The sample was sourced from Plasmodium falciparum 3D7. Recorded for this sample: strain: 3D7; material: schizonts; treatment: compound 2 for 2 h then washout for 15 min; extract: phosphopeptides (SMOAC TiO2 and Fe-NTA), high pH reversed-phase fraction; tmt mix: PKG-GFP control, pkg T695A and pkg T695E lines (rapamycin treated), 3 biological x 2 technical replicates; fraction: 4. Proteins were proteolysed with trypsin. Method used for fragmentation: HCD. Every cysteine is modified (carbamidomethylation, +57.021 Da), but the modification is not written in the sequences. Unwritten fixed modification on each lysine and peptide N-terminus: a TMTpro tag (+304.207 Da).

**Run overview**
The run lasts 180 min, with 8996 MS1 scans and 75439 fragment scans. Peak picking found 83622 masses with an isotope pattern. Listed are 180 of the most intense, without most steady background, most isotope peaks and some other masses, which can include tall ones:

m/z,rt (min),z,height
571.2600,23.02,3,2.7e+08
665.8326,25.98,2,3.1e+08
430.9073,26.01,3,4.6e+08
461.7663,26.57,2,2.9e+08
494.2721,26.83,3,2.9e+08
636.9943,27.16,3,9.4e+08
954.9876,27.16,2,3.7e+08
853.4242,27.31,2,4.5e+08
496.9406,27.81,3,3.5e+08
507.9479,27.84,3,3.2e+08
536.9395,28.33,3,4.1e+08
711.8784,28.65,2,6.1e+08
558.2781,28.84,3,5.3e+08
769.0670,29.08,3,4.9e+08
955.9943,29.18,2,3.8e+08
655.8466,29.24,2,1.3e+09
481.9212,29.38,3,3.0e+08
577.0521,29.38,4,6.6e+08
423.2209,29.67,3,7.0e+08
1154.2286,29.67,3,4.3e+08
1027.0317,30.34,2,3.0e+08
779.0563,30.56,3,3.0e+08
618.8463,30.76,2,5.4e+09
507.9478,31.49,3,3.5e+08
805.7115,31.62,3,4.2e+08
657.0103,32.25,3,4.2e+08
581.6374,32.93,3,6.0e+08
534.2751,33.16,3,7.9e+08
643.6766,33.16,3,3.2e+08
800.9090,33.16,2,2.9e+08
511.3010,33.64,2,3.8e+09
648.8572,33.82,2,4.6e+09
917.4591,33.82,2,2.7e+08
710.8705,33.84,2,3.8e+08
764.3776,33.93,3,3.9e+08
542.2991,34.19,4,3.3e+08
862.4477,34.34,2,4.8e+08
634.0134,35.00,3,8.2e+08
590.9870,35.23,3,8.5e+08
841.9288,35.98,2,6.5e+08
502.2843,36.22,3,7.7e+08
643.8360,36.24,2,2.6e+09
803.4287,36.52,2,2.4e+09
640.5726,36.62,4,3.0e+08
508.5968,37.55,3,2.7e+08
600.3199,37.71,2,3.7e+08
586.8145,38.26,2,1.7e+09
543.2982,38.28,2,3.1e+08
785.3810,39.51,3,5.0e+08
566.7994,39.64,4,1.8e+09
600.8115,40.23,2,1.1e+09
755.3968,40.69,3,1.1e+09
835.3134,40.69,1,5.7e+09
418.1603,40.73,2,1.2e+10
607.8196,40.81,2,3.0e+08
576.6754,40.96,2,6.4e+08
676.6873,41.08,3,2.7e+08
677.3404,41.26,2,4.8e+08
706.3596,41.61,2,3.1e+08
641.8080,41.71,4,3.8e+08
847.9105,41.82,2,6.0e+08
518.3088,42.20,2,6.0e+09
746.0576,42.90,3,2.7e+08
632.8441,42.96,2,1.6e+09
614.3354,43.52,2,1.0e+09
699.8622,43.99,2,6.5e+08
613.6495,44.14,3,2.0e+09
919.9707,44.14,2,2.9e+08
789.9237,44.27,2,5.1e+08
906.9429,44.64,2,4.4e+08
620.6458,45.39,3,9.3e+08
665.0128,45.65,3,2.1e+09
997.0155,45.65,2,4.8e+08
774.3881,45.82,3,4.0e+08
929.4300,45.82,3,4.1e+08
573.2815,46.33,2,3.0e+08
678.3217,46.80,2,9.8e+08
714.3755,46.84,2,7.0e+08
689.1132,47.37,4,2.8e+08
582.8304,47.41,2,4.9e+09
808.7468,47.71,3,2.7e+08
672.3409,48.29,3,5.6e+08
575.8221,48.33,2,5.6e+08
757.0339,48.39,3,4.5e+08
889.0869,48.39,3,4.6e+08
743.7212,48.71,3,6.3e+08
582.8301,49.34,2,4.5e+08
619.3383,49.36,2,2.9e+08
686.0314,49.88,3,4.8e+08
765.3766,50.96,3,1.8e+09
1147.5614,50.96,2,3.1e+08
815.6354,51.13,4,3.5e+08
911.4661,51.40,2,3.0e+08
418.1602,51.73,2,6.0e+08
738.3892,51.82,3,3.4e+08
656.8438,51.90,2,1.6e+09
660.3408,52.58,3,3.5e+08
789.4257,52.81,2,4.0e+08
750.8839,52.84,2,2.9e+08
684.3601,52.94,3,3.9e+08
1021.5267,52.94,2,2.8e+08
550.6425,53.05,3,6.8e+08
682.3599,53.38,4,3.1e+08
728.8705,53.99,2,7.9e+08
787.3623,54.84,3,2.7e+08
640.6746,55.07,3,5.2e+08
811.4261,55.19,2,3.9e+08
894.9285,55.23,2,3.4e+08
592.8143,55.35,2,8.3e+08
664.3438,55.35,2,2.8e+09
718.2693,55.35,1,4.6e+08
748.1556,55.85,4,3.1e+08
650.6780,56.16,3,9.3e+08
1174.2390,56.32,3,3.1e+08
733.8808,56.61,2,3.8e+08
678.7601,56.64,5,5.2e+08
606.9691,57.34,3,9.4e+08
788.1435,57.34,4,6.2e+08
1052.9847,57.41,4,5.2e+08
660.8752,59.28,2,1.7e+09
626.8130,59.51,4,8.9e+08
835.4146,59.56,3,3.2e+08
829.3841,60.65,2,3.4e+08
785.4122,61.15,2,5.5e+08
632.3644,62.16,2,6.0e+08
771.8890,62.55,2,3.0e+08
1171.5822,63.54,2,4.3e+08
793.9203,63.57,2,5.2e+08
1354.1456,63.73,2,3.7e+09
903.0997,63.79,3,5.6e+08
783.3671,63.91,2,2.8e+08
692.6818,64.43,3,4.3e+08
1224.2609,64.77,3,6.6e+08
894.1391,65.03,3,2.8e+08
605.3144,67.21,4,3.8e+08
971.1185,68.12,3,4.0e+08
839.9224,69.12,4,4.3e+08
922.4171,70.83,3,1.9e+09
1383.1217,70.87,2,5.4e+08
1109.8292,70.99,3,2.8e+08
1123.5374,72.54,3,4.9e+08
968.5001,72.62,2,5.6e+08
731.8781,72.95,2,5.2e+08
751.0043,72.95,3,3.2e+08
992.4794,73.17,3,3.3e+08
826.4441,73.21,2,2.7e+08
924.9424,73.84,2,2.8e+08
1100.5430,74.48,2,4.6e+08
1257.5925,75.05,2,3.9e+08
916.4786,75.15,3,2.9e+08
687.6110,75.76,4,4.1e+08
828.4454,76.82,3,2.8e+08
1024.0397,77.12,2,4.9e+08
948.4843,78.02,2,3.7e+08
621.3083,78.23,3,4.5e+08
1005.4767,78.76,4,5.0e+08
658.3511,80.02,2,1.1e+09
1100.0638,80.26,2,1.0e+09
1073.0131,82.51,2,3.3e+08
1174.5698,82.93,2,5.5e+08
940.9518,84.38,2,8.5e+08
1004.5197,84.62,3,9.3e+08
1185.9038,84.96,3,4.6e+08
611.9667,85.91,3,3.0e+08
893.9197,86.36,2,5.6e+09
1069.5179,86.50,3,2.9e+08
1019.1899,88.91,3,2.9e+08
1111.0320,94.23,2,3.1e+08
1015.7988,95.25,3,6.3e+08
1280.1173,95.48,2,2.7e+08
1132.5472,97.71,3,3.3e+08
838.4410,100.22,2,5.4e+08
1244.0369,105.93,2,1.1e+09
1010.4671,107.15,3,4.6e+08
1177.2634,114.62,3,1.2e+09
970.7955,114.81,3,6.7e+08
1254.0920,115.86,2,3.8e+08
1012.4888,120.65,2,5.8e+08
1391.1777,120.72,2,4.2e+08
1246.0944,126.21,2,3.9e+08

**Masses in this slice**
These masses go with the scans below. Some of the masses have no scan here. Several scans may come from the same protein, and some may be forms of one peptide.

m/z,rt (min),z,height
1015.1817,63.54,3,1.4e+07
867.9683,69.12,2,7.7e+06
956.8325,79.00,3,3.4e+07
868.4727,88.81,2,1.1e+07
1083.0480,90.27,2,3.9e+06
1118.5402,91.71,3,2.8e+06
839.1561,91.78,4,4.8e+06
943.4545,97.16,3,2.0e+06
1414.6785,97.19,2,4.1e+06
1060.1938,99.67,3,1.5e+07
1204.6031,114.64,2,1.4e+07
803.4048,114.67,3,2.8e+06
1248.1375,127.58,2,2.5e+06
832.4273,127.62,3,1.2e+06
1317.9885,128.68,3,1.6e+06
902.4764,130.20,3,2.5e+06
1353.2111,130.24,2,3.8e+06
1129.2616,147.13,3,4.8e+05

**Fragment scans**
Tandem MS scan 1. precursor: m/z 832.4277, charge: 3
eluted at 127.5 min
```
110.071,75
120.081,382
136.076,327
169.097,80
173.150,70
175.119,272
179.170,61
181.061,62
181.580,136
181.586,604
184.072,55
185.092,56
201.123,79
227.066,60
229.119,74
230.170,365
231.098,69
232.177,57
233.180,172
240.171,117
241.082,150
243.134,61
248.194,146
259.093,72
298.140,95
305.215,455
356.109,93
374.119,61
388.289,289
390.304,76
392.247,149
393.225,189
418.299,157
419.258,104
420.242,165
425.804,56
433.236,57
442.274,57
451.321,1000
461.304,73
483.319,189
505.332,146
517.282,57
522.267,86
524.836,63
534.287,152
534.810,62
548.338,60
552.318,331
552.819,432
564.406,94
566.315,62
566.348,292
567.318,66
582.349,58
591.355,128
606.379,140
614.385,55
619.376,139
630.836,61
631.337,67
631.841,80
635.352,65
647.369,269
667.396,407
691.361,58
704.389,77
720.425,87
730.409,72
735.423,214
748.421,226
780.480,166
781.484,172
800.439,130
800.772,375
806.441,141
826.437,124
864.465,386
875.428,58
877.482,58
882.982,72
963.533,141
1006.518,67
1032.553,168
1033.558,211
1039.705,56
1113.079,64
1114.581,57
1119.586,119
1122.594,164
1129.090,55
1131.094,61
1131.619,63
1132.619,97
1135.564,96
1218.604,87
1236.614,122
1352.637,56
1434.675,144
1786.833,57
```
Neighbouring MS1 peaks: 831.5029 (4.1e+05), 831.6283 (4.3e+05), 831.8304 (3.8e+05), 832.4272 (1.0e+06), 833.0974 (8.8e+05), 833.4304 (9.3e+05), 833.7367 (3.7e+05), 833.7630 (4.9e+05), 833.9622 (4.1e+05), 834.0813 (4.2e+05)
Fragment matches:
451.321  y1
305.215  cleaved tag
667.396  y3
864.465  b5
566.348  y2
735.423  b4
1033.558  b7-H3PO4 13C
1032.553  b7-H3PO4
780.480  y4
392.247  b1
505.332  b2
963.533  b6
606.379  b3
356.109  int EED-H2O
1131.619  b8-H3PO4
374.119  int EED
548.338  y2-H2O
Interpretation: SITEEVS[Phospho]VEEDIITDK
Match confidence: near certain, 99%
Source protein: Antigen 332, DBL-like protein (PF3D7_1149000, Q8IHN4)

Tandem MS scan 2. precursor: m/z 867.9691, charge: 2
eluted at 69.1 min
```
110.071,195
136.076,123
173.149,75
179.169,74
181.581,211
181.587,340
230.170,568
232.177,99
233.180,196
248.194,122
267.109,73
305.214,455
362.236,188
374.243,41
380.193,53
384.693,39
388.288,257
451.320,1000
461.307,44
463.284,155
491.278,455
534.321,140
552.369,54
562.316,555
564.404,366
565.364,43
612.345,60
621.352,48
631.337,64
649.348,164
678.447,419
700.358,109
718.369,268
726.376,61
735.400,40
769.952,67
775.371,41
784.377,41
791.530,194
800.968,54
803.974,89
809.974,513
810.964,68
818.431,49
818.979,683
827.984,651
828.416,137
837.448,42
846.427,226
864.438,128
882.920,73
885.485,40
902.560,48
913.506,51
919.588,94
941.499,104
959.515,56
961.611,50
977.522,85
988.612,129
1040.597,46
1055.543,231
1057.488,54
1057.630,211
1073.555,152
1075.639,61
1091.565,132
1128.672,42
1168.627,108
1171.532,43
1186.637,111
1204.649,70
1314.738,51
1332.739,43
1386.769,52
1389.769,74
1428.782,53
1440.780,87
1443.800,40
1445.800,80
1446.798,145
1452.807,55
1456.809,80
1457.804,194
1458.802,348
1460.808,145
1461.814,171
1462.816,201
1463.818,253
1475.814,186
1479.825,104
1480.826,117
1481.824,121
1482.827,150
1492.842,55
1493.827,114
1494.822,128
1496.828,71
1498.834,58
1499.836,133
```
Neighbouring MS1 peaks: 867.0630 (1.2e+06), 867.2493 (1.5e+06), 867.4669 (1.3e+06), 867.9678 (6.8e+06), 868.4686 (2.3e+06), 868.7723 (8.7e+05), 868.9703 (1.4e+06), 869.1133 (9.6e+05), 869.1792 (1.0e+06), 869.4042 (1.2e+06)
Fragment matches:
451.320  y1
818.979  precursor-H3PO4(2+)
562.316  b3
491.278  b2
305.214  cleaved tag
678.447  y3
564.404  y2
718.369  b5-H3PO4
846.427  b6-H3PO4
791.530  y4
362.236  b1
649.348  b4
463.284  a2
1073.555  b8-H3PO4
534.321  a3
988.612  y6-H3PO4
1186.637  b9-H3PO4
919.588  y5
631.337  b4-H2O
1075.639  y7-H3PO4
959.515  b7-H3PO4
1057.488  b7
621.352  a4
902.560  y5-NH3
1171.532  b8
Interpretation: GEASS[Phospho]QLNLK
Match confidence: near certain, 99%
Source protein: DnaJ protein, putative (PF3D7_0919100, Q8I2W2)

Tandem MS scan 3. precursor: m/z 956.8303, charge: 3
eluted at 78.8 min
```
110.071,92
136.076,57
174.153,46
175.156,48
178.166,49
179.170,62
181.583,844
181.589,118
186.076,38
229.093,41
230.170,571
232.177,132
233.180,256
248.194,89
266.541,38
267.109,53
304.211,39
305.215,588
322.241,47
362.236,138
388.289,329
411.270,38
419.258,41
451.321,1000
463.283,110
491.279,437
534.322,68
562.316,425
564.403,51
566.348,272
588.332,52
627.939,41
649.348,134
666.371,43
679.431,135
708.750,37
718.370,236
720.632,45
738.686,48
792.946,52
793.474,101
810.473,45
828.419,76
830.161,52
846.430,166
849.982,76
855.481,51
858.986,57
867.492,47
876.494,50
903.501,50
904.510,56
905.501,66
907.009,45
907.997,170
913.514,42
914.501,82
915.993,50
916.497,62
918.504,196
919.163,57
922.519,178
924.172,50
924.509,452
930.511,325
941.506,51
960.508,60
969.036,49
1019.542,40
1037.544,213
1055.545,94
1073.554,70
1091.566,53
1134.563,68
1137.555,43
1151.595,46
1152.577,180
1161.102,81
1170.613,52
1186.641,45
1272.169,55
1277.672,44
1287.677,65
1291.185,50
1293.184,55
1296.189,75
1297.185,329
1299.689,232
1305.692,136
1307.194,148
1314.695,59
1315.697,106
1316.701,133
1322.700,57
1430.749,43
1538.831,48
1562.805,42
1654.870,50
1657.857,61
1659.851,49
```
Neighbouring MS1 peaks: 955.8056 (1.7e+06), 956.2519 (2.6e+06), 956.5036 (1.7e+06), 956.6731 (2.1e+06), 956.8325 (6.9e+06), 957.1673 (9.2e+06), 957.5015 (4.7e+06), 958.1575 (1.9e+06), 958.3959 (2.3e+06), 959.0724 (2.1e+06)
Relative to scan 2, this peptide measures about 1133.55 Da heavier. Recurring here: scan 2's b1, b2, b3, b4 and y1.
Fragment matches:
451.321  y1
305.215  cleaved tag
491.279  b2
562.316  b3
566.348  y2
718.370  b5-H3PO4
1037.544  y6
1152.577  y7
922.519  y5
846.430  b6-H3PO4
362.236  b1
679.431  y3
649.348  b4
463.283  a2
793.474  y4
1073.554  b8-H3PO4
534.322  a3
1134.563  y7-H2O
904.510  y5-H2O
792.946  y8(2+)
924.172  precursor-H3PO4(3+)
867.492  b11-H3PO4(2+)
1186.641  b9-H3PO4
1019.542  y6-H2O
Interpretation: GEASS[Phospho]QLNLKDDENLDK
Match confidence: near certain, 99%
Source protein: DnaJ protein, putative (PF3D7_0919100, Q8I2W2)

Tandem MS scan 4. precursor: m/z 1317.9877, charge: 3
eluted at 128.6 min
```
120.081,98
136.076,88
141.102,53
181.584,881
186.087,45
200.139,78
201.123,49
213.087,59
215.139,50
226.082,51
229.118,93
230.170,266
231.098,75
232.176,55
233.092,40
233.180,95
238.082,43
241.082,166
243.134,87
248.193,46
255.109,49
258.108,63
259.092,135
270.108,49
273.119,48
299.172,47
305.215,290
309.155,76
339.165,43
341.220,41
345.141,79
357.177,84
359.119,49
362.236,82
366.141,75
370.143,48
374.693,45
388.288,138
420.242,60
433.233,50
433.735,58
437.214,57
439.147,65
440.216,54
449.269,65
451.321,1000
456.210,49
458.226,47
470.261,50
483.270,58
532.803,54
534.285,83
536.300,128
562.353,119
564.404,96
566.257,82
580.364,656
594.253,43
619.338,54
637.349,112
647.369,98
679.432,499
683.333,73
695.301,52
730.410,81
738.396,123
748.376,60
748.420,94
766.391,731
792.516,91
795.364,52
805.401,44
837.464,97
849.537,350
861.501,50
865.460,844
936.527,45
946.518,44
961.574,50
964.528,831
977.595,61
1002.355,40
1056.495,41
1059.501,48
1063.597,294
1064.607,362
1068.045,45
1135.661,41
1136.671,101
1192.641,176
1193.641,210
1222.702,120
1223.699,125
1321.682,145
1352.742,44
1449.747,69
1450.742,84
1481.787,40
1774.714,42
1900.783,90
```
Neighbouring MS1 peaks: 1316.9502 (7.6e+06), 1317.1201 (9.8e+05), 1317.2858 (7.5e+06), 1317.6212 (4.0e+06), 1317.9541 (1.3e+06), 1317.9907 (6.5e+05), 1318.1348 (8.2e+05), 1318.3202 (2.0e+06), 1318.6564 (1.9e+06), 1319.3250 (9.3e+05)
Fragment matches:
451.321  y1
865.460  b6
964.528  b7
766.391  b5
580.364  y2
679.432  y3
1064.607  b8 13C
849.537  y5
1063.597  b8
305.215  cleaved tag
1193.641  b9 13C
1192.641  b9
241.082  int EE-H2O
1321.682  b10
259.092  int EE
536.300  b3
1223.699  y9 13C
738.396  a5
1222.702  y9
562.353  y2-H2O
637.349  b4
837.464  a6
229.118  int EV
792.516  y4
243.134  int LE
357.177  int ENL
1450.742  b11 13C
362.236  b1
345.141  int TEN
231.098  int TE
1449.747  b11
449.269  b2
258.108  int EQ
977.595  y6
748.376  b5-H2O
213.087  int TE-H2O
619.338  b4-H2O
470.261  int ENLL
215.139  int LE-CO
201.123  int VT
255.109  int SQG-H2O
273.119  int SQG
299.172  int QGI
458.226  int TENL
186.087  int QG
936.527  a7
946.518  b7-H2O
339.165  int ENL-H2O
1135.661  y8
341.220  int NLL
Interpretation: GSSTEVVVEEQGS[Phospho]VTENLLEEESASQGIVEK
Match confidence: toss-up, 55%
Alternative assignments: GSSTEVVVEEQGSVT[Phospho]ENLLEEESASQGIVEK - long shot, 25%; GSSTEVVVEEQGSVTENLLEEES[Phospho]ASQGIVEK - long shot, 15%
Source protein: Antigen 332, DBL-like protein (PF3D7_1149000, Q8IHN4)

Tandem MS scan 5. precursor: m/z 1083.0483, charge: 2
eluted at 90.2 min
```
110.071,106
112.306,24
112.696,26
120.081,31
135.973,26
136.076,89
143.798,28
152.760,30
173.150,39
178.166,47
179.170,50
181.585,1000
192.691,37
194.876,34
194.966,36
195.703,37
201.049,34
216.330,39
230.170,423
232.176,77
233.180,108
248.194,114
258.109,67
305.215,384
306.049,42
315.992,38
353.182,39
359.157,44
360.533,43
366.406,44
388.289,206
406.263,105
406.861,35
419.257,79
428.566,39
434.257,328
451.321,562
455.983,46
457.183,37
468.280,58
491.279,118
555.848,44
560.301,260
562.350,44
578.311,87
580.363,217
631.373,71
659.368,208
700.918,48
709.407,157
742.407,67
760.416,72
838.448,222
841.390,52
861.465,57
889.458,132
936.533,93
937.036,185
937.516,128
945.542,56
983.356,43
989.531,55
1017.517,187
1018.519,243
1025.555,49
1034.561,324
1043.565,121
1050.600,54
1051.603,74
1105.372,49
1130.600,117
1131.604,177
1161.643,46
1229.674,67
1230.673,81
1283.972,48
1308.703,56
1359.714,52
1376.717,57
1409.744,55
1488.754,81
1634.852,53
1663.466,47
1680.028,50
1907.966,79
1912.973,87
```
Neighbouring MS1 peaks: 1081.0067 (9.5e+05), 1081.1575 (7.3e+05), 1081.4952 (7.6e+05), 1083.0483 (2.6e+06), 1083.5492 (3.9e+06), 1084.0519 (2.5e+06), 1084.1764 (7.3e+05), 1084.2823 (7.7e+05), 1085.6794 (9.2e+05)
Fragment matches:
451.321  y1
305.215  cleaved tag
434.257  b1
560.301  b3-H2O
838.448  y4
580.363  y2
659.368  b4-H2O
1017.517  b7-H3PO4
709.407  y3
889.458  b6-H3PO4
937.516  y5
491.279  b2
1130.600  b8-H3PO4
406.263  a1
578.311  b3
1230.673  b9-H3PO4 13C
760.416  b5-H3PO4
1229.674  b9-H3PO4
1050.600  y6
1161.643  y7-NH3
562.350  y2-H2O
Interpretation: EGSVT[Phospho]EQLVEEEK
Match confidence: very likely, 90%
Alternative assignments: EGS[Phospho]VTEQLVEEEK - long shot, 10%
Source protein: Antigen 332, DBL-like protein (PF3D7_1149000, Q8IHN4)

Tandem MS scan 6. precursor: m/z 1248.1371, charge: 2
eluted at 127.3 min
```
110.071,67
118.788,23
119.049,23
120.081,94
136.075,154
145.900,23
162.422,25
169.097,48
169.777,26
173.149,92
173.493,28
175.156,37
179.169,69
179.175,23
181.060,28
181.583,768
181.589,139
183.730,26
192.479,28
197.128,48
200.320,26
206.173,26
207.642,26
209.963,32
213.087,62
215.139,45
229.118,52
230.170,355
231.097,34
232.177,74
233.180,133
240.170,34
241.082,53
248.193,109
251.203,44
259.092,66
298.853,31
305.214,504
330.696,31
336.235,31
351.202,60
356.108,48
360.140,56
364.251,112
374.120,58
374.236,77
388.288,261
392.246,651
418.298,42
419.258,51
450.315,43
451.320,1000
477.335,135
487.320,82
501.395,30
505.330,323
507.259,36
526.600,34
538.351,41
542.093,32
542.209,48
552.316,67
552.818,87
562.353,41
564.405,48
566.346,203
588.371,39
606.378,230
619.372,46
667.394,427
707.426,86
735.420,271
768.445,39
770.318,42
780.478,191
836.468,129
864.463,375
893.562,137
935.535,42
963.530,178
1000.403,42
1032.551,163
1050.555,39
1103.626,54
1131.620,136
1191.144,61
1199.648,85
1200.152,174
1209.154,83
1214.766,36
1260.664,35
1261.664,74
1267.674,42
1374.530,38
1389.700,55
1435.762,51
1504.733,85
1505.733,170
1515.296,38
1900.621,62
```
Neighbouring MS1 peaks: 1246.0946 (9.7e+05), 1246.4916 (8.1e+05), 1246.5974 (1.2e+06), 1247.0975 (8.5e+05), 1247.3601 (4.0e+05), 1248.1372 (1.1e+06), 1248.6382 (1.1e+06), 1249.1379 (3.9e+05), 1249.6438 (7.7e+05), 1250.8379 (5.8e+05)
Same neutral mass as scan 1, at another charge and at about the same time. Recurring here: that scan's b3, b4, b5, b6, y1, y2, y3 and y4.
Fragment matches:
451.320  y1
392.246  b1
305.214  cleaved tag
667.394  y3
864.463  b5
505.330  b2
735.420  b4
606.378  b3
566.346  y2
780.478  y4
963.530  b6
1032.551  b7-H3PO4
893.562  y5
1131.620  b8-H3PO4
477.335  a2
836.468  a5
364.251  a1
707.426  a4
1504.733  b11-H3PO4
487.320  b2-H2O
259.092  int EE
213.087  int TE-H2O
374.120  int EED
360.140  int TEE
1389.700  b10-H3PO4
241.082  int EE-H2O
229.118  int EV
197.128  int IT-H2O
356.108  int EED-H2O
215.139  int IT
935.535  a6
588.371  b3-H2O
1260.664  b9-H3PO4
231.097  int TE
Interpretation: SITEEVS[Phospho]VEEDIITDK
Match confidence: near certain, 99%
Source protein: Antigen 332, DBL-like protein (PF3D7_1149000, Q8IHN4)

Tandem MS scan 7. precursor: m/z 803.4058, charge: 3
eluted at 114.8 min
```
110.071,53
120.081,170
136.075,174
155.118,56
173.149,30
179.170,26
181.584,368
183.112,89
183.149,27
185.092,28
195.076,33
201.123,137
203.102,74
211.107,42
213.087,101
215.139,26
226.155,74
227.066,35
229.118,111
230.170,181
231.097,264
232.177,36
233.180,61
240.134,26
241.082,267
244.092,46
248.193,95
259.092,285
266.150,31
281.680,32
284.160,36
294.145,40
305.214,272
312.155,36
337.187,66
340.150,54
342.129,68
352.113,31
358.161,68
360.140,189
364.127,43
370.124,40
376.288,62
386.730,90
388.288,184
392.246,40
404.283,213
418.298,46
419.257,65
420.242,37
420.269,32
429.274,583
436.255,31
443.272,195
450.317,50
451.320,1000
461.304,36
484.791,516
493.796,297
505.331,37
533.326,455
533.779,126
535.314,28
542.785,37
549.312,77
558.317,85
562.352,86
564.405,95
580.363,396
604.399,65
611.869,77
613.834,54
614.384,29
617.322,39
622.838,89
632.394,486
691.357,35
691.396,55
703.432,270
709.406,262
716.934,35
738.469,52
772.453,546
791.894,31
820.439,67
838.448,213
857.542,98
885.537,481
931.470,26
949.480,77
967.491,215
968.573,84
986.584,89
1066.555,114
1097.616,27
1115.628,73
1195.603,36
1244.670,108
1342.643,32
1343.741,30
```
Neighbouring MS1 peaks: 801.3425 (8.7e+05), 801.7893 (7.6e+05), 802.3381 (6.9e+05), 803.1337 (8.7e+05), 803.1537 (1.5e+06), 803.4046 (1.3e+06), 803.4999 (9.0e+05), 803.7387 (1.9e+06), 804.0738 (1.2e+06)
Fragment matches:
451.320  y1
772.453  b5-H3PO4
632.394  b3
885.537  b6-H3PO4
533.326  b2
580.363  y2
259.092  int EE
305.214  cleaved tag
703.432  b4
241.082  int EE-H2O
231.097  int TE
709.406  y3
967.491  y5
404.283  b1
838.448  y4
360.140  int TEE
201.123  int EV-CO
533.779  y6(2+)
1066.555  y6
229.118  int EV
1244.670  b9-H3PO4
213.087  int TE-H2O
986.584  b7-H3PO4
562.352  y2-H2O
949.480  y5-H2O
203.102  int TE-CO
1115.628  b8-H3PO4
342.129  int TEE-H2O
358.161  int EEV
820.439  y4-H2O
604.399  a3
376.288  a1
691.396  y3-H2O
340.150  int EEV-H2O
211.107  int EV-H2O
505.331  a2
1195.603  y7
281.680  y2-H2O(2+)
1342.643  b9
1343.741  b10-H3PO4
614.384  b3-H2O
215.139  int IT
Interpretation: VEVAS[Phospho]ITEEVEEEEK
Match confidence: near certain, 99%
Source protein: Antigen 332, DBL-like protein (PF3D7_1149000, Q8IHN4)

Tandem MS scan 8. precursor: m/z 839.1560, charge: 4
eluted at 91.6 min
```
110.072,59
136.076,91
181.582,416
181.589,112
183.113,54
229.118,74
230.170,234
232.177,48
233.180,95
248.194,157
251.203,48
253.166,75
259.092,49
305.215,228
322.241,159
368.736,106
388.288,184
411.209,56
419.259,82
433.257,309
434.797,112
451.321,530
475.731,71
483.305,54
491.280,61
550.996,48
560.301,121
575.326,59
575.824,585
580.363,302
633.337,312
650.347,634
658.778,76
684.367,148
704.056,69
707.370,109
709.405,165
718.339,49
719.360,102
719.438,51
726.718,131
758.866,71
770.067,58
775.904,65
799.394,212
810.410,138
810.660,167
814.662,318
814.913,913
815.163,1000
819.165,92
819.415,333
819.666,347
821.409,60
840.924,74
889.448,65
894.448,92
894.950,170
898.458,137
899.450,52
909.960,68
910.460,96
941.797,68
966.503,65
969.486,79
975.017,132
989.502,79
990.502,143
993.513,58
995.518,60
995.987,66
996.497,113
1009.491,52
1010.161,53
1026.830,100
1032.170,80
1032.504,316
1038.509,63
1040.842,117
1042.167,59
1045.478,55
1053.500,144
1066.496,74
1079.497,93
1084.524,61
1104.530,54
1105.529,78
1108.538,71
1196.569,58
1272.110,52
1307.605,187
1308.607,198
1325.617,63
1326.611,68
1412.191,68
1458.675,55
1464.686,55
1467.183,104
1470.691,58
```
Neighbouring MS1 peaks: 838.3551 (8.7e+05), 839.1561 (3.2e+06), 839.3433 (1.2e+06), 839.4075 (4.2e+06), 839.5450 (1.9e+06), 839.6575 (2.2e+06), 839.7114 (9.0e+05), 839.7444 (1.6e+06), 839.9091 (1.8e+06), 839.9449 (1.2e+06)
Fragment matches:
815.163  precursor-H3PO4(4+) 13C2
814.913  precursor-H3PO4(4+) 13C
650.347  y14(3+)
575.824  y7(2+)
451.321  y1
814.662  precursor-H3PO4(4+)
633.337  y8(2+)
433.257  y4(2+)
580.363  y2
305.215  cleaved tag
1308.607  b9-H3PO4 13C
1307.605  b9-H3PO4
1053.500  b16-H3PO4(2+)
975.017  y14(2+)
560.301  b3-H3PO4
996.497  b15-H3PO4(2+) 13C
707.370  b4-H3PO4
368.736  y3(2+)
719.360  y10(2+)
910.460  b13-H3PO4(2+) 13C
1079.497  b7-H3PO4
909.960  b13-H3PO4(2+)
995.987  b15-H3PO4(2+)
775.904  y11(2+)
966.503  y14-NH3(2+)
491.280  b2
821.409  b5-H3PO4
899.450  y20(3+)
719.438  y3-NH3
Interpretation: EGS[Phospho]FNEEIDIRELGDDGVEEREK
Match confidence: near certain, 99%
Source protein: Antigen 332, DBL-like protein (PF3D7_1149000, Q8IHN4)

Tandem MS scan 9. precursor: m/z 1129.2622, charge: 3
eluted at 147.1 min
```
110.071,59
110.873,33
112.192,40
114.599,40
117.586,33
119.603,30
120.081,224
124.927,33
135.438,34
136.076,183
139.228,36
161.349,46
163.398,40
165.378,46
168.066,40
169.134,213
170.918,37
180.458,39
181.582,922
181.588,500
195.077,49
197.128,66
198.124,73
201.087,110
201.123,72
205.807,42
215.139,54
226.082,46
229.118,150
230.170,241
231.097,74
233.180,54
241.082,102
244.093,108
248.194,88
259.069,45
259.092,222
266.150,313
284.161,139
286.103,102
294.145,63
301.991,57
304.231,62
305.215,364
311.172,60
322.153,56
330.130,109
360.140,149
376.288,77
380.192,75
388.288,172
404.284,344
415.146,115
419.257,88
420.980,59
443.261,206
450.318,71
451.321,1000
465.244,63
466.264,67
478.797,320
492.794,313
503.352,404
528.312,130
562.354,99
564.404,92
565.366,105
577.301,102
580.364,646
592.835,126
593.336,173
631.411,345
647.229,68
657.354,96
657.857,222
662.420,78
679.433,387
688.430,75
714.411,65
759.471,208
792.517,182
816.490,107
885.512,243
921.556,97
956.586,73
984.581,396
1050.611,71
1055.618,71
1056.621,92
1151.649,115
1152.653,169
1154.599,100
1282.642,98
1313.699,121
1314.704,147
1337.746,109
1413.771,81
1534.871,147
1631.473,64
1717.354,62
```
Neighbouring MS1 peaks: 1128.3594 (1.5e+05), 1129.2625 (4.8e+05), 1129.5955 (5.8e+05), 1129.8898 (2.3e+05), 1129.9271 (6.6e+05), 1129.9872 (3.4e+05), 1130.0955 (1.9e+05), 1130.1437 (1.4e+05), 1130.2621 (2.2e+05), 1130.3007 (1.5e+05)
Fragment matches:
451.321  y1
580.364  y2
503.352  b2
984.581  b7-H3PO4
679.433  y3
305.215  cleaved tag
631.411  b3
404.284  b1
266.150  int PVS-H2O
885.512  b6-H3PO4
759.471  b4
792.517  y4
360.140  int TEE
1314.704  b10-H3PO4 13C
284.161  int PVS
1313.699  b10-H3PO4
1151.649  y7
1337.746  y9
330.130  int AEE
816.490  b5
562.354  y2-H2O
1282.642  b9
921.556  y5
1056.621  b8-H3PO4 13C
376.288  a1
1050.611  y6
1055.618  b8-H3PO4
311.172  int NPV
Interpretation: VVQQGS[Phospho]VAEEVVENPVSVTEEIVEK
Match confidence: near certain, 99%
Source protein: Antigen 332, DBL-like protein (PF3D7_1149000, Q8IHN4)

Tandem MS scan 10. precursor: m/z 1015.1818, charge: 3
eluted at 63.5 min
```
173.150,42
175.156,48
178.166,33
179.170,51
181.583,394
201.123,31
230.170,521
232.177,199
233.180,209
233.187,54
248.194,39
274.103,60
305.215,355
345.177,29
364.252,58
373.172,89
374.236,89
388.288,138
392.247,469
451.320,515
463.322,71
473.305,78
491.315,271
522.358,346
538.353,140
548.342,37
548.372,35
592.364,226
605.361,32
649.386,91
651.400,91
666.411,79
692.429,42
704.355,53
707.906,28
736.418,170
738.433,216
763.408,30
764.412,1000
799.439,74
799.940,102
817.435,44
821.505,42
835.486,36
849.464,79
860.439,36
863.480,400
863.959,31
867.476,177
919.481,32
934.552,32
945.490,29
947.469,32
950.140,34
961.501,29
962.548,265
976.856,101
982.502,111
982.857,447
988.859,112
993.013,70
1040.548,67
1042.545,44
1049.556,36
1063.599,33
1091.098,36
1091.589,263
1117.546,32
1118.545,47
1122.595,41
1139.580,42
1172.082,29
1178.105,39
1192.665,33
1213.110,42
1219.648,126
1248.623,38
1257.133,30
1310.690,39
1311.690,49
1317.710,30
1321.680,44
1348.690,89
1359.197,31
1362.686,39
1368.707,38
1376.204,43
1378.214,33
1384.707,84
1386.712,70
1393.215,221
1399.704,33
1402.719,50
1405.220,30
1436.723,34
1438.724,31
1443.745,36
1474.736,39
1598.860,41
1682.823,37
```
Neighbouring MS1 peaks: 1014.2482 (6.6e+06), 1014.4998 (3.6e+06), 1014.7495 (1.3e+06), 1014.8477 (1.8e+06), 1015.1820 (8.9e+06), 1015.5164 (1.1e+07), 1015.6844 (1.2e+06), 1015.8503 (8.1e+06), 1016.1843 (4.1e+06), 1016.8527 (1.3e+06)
Fragment matches:
764.412  b5
451.320  y1
392.247  b1
863.480  b6
305.215  cleaved tag
522.358  y2
491.315  b2
962.548  b7
1091.589  b8
592.364  b3
738.433  y4
867.476  y5
736.418  y8(2+)
1219.648  b9
982.502  y6
799.940  y10-H3PO4(2+) 13C
651.400  y3
649.386  b4
373.172  int VTGD
1348.690  b10
849.464  y5-H2O
473.305  b2-H2O
799.439  y10-H3PO4(2+)
463.322  a2
274.103  int TGD
364.252  a1
1474.736  b12-H3PO4
835.486  a6
1063.599  a8
934.552  a7
605.361  int GKD
863.959  y11-H3PO4(2+)
201.123  int VT
707.906  y7(2+)
Interpretation: SVTGDVVEQEGS[Phospho]GKDESEAK
Match confidence: near certain, 99%
Source protein: Antigen 332, DBL-like protein (PF3D7_1149000, Q8IHN4)

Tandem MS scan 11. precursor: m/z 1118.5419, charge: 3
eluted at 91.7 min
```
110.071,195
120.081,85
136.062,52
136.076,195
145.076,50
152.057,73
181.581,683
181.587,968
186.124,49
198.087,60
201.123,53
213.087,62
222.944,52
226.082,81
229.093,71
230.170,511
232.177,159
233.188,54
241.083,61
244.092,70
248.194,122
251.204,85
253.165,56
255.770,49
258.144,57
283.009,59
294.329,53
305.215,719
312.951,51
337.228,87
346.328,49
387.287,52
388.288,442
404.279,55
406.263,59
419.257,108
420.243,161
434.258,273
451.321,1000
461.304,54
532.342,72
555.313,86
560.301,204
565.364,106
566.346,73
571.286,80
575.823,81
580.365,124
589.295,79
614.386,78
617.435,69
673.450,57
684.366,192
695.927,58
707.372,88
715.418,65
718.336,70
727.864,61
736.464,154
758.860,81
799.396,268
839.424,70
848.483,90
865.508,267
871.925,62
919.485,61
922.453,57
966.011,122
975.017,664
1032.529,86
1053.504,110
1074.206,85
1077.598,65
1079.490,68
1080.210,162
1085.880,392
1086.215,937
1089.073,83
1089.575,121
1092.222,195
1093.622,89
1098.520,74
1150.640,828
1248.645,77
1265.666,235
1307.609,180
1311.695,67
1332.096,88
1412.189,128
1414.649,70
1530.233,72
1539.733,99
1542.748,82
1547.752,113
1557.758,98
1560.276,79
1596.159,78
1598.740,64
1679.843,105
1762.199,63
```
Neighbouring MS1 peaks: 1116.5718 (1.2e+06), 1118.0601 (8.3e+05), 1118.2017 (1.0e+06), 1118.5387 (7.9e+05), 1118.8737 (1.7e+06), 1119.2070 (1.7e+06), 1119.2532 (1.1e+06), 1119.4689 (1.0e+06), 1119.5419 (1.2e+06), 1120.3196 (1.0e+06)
Same neutral mass as scan 8, at another charge and at about the same time. The peaks in common include that scan's y1, y2, y7(2+) and y14(2+).
Fragment matches:
451.321  y1
1086.215  precursor-H3PO4(3+) 13C
1150.640  y7
305.215  cleaved tag
975.017  y14(2+)
1085.880  precursor-H3PO4(3+)
434.258  b1
865.508  y4
1265.666  y8
560.301  b3-H3PO4
1307.609  b9-H3PO4
736.464  y3
580.365  y2
966.011  y14-H2O(2+)
1089.575  y16(2+) 13C
1053.504  b16-H3PO4(2+)
1679.843  y12
848.483  y4-NH3
1093.622  y6
707.372  b4-H3PO4
1032.529  y15(2+)
120.081  Imm-F
1089.073  y16(2+)
575.823  y7(2+)
1248.645  y8-NH3
1079.490  b7-H3PO4
406.263  a1
Interpretation: EGS[Phospho]FNEEIDIRELGDDGVEEREK
Match confidence: near certain, 99%
Source protein: Antigen 332, DBL-like protein (PF3D7_1149000, Q8IHN4)

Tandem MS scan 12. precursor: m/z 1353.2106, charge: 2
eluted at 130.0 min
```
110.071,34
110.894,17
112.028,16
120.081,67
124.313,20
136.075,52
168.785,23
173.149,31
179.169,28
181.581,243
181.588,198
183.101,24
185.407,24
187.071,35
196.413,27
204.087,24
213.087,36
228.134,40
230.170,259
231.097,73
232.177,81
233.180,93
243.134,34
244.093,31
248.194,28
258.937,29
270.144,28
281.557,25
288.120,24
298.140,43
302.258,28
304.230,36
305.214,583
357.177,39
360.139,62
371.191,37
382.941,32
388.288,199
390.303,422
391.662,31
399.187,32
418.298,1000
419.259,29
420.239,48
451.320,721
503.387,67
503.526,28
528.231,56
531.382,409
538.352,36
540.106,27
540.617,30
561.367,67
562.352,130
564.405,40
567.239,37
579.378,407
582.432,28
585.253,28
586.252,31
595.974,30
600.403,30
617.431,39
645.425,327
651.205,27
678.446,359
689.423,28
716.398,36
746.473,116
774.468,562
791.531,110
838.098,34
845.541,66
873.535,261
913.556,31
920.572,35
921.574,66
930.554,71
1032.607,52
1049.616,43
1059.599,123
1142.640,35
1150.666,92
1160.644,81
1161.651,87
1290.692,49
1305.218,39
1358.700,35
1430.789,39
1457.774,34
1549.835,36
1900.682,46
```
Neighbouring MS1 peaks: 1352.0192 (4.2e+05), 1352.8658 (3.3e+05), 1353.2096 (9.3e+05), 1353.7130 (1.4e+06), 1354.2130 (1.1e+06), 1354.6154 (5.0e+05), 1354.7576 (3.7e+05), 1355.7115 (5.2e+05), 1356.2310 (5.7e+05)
Fragment matches:
418.298  b1
451.320  y1
305.214  cleaved tag
774.468  b4
390.303  a1
531.382  b2
579.378  y2
678.446  y3
645.425  b3
873.535  b5
562.352  y2-NH3
1059.599  b7
746.473  a4
791.531  y4
1150.666  y7
1161.651  b8 13C
1160.644  b8
231.097  int ET
930.554  b6
561.367  y2-H2O
503.387  a2
845.541  a5
360.139  int ETE
1049.616  y6
228.134  int IN
617.431  a3
357.177  int INE
213.087  int ET-H2O
1142.640  b8-H2O
187.071  int GE
1358.700  b10-H3PO4
920.572  y5
243.134  int EI
1457.774  b11-H3PO4
244.093  int NE
288.120  int GET
Interpretation: LINEVGETES[Phospho]VTEEIVQK
Match confidence: near certain, 98%
Source protein: Antigen 332, DBL-like protein (PF3D7_1149000, Q8IHN4)

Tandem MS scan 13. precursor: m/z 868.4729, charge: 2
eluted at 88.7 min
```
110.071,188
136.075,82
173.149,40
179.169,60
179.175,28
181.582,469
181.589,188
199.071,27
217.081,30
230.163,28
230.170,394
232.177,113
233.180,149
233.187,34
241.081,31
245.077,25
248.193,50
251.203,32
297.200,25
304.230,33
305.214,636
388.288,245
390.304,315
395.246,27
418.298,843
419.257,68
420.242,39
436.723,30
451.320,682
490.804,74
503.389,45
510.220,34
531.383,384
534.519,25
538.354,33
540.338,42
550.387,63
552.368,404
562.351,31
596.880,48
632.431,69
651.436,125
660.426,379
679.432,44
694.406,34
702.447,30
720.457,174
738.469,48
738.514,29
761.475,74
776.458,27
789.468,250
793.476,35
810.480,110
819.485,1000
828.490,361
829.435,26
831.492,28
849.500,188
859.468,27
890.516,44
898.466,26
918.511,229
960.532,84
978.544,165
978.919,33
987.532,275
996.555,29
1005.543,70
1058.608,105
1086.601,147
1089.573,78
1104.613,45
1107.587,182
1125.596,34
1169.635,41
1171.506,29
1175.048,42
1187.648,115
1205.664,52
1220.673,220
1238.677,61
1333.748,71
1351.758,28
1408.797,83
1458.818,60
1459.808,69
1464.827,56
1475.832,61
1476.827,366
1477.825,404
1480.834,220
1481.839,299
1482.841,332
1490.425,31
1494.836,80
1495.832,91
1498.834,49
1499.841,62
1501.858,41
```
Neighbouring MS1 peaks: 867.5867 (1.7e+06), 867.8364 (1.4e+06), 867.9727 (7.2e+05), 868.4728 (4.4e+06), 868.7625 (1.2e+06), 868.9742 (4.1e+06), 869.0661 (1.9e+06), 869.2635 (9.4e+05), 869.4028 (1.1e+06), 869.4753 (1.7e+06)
Fragment matches:
819.485  precursor-H3PO4(2+)
418.298  b1
451.320  y1
305.214  cleaved tag
552.368  y2
531.383  b2
660.426  b3
390.304  a1
987.532  b6-H3PO4
789.468  b4
918.511  b5
1220.673  y8-H3PO4
849.500  y5-H3PO4
1107.587  y7-H3PO4
720.457  y4-H3PO4
978.544  y6-H3PO4
1086.601  b7-H3PO4
651.436  y3
1187.648  b8-H3PO4
761.475  a4
632.431  a3
503.389  a2
890.516  a5
859.468  precursor-H2O(2+)
Interpretation: LLEEES[Phospho]VTK
Match confidence: near certain, 99%
Source protein: Antigen 332, DBL-like protein (PF3D7_1149000, Q8IHN4)

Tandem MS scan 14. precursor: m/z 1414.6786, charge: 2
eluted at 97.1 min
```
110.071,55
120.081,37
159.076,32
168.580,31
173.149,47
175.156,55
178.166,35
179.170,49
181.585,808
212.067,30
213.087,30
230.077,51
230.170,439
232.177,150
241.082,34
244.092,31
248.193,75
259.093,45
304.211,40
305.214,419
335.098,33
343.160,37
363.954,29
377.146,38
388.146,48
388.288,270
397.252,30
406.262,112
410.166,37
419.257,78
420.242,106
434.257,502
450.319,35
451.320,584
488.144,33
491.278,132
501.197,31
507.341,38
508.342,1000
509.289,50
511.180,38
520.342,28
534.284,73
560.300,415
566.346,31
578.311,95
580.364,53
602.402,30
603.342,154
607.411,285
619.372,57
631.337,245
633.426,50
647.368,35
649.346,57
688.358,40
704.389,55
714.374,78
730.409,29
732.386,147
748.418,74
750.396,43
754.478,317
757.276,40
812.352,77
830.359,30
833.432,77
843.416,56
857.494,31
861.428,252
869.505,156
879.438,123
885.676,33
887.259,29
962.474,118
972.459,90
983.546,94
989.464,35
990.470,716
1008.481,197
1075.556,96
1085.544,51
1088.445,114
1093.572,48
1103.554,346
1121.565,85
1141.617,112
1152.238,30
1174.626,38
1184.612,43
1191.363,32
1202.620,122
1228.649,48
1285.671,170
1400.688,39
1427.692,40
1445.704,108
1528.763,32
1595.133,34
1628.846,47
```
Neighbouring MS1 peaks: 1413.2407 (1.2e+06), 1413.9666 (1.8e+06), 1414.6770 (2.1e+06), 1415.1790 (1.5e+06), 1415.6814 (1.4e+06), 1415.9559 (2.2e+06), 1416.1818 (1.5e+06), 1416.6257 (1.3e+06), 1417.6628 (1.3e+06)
Fragment matches:
508.342  y2
990.470  b7-H3PO4
451.320  y1
434.257  b1
305.214  cleaved tag
560.300  b3-H2O
1103.554  b8-H3PO4
754.478  y4
607.411  y3
861.428  b6-H3PO4
631.337  b4-H2O
1285.671  y10
869.505  y5
732.386  b5-H3PO4
491.278  b2
1202.620  b9-H3PO4
1088.445  b7
1141.617  y8
406.262  a1
1445.704  b11-H3PO4
578.311  b3
983.546  y6
812.352  b5-H2O
649.346  b4
230.077  int ND
1228.649  y9
388.146  int QDGS
259.093  int EE
1400.688  y11
377.146  int NDF
343.160  int VQD
120.081  Imm-F
241.082  int EE-H2O
1528.763  y12
159.076  int SA
244.092  int QD
830.359  b5
Interpretation: EGSAT[Phospho]EEIVQDGSGTNDFVGK
Match confidence: very likely, 95%
Source protein: Antigen 332, DBL-like protein (PF3D7_1149000, Q8IHN4)

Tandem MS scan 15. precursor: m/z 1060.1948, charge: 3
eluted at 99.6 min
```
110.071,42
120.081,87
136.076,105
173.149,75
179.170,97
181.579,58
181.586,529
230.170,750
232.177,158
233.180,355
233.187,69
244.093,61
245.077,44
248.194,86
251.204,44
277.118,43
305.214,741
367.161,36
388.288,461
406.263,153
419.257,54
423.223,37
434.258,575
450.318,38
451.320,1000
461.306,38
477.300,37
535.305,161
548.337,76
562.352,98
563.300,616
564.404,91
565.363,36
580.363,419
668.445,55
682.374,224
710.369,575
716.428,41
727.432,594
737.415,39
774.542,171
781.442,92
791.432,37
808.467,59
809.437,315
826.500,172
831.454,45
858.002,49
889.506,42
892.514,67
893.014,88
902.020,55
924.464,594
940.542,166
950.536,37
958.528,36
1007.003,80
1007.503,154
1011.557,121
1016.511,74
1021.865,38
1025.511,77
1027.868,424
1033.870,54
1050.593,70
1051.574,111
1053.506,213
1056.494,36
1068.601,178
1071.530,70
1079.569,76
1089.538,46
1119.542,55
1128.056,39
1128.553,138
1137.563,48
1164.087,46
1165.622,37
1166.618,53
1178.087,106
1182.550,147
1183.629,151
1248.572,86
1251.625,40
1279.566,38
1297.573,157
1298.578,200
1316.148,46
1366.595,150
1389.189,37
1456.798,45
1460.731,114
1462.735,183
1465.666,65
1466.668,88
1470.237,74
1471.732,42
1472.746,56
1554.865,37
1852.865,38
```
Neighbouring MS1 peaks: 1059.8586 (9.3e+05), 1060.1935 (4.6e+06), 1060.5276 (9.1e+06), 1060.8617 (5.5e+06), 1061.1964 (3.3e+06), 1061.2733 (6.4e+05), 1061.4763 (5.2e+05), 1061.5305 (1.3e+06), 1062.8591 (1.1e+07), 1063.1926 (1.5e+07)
Fragment matches:
451.320  y1
305.214  cleaved tag
563.300  b2
924.464  b5
727.432  y3
434.258  b1
710.369  b3
580.363  y2
809.437  b4
682.374  a3
1053.506  b6
1298.578  b8 13C
1068.601  y6
826.500  y4
940.542  y5
535.305  a2
1297.573  b8
1007.503  b12-H3PO4(2+) 13C
406.263  a1
1183.629  y7
1366.595  b9-H3PO4
1182.550  b7
1051.574  y6-NH3
562.352  y2-H2O
781.442  a4
1466.668  b10-H3PO4 13C
893.014  y10-H3PO4(2+) 13C
120.081  Imm-F
1007.003  b12-H3PO4(2+)
1025.511  a6
548.337  int KD
1050.593  y6-H2O
892.514  y10-H3PO4(2+)
1465.666  b10-H3PO4
244.093  int DQ
808.467  y8(2+)
1119.542  y13-NH3(2+)
1166.618  y7-H2O 13C
858.002  y9(2+)
245.077  int DE
277.118  int EF
1128.056  y13(2+)
1279.566  b8-H2O
791.432  b4-H2O
1165.622  y7-H2O
Interpretation: EEFVDEEDS[Phospho]VKDQNVFEK
Match confidence: near certain, 99%
Source protein: Antigen 332, DBL-like protein (PF3D7_1149000, Q8IHN4)

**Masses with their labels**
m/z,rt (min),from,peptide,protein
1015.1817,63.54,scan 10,SVTGDVVEQEGS[Phospho]GKDESEAK,"Antigen 332, DBL-like protein (Q8IHN4)"
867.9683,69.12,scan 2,GEASS[Phospho]QLNLK,"DnaJ protein, putative (Q8I2W2)"
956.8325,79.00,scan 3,GEASS[Phospho]QLNLKDDENLDK,"DnaJ protein, putative (Q8I2W2)"
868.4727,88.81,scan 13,LLEEES[Phospho]VTK,"Antigen 332, DBL-like protein (Q8IHN4)"
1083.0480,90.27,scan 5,EGSVT[Phospho]EQLVEEEK (site uncertain),"Antigen 332, DBL-like protein (Q8IHN4)"
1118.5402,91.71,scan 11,EGS[Phospho]FNEEIDIRELGDDGVEEREK,"Antigen 332, DBL-like protein (Q8IHN4)"
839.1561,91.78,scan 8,EGS[Phospho]FNEEIDIRELGDDGVEEREK,"Antigen 332, DBL-like protein (Q8IHN4)"
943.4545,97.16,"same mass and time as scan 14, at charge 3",EGSAT[Phospho]EEIVQDGSGTNDFVGK,"Antigen 332, DBL-like protein (Q8IHN4)"
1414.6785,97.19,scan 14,EGSAT[Phospho]EEIVQDGSGTNDFVGK,"Antigen 332, DBL-like protein (Q8IHN4)"
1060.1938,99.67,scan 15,EEFVDEEDS[Phospho]VKDQNVFEK,"Antigen 332, DBL-like protein (Q8IHN4)"
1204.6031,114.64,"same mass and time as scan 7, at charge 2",VEVAS[Phospho]ITEEVEEEEK,"Antigen 332, DBL-like protein (Q8IHN4)"
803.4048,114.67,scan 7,VEVAS[Phospho]ITEEVEEEEK,"Antigen 332, DBL-like protein (Q8IHN4)"
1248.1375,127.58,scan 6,SITEEVS[Phospho]VEEDIITDK,"Antigen 332, DBL-like protein (Q8IHN4)"
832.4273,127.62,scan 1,SITEEVS[Phospho]VEEDIITDK,"Antigen 332, DBL-like protein (Q8IHN4)"
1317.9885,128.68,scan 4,GSSTEVVVEEQGS[Phospho]VTENLLEEESASQGIVEK (site uncertain),"Antigen 332, DBL-like protein (Q8IHN4)"
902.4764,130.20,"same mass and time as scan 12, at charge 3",LINEVGETES[Phospho]VTEEIVQK,"Antigen 332, DBL-like protein (Q8IHN4)"
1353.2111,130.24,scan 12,LINEVGETES[Phospho]VTEEIVQK,"Antigen 332, DBL-like protein (Q8IHN4)"
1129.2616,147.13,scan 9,VVQQGS[Phospho]VAEEVVENPVSVTEEIVEK,"Antigen 332, DBL-like protein (Q8IHN4)"

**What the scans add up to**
- Scans 1, 4, 5, 6, 7, 8, 9, 10, 11, 12, 13, 14 and 15: 11 peptides of Antigen 332, DBL-like protein (PF3D7_1149000, Q8IHN4). These scans cover residues 1445-1459, 1479-1540, 1599-1607, 2167-2184, 3064-3084, 3889-3913, 4755-4774, 5114-5136 and 5212-5227 of its 6093 residues.
- Scans 2 and 3: 2 peptides of DnaJ protein, putative (PF3D7_0919100, Q8I2W2). These scans cover residues 275-291 of its 370 residues.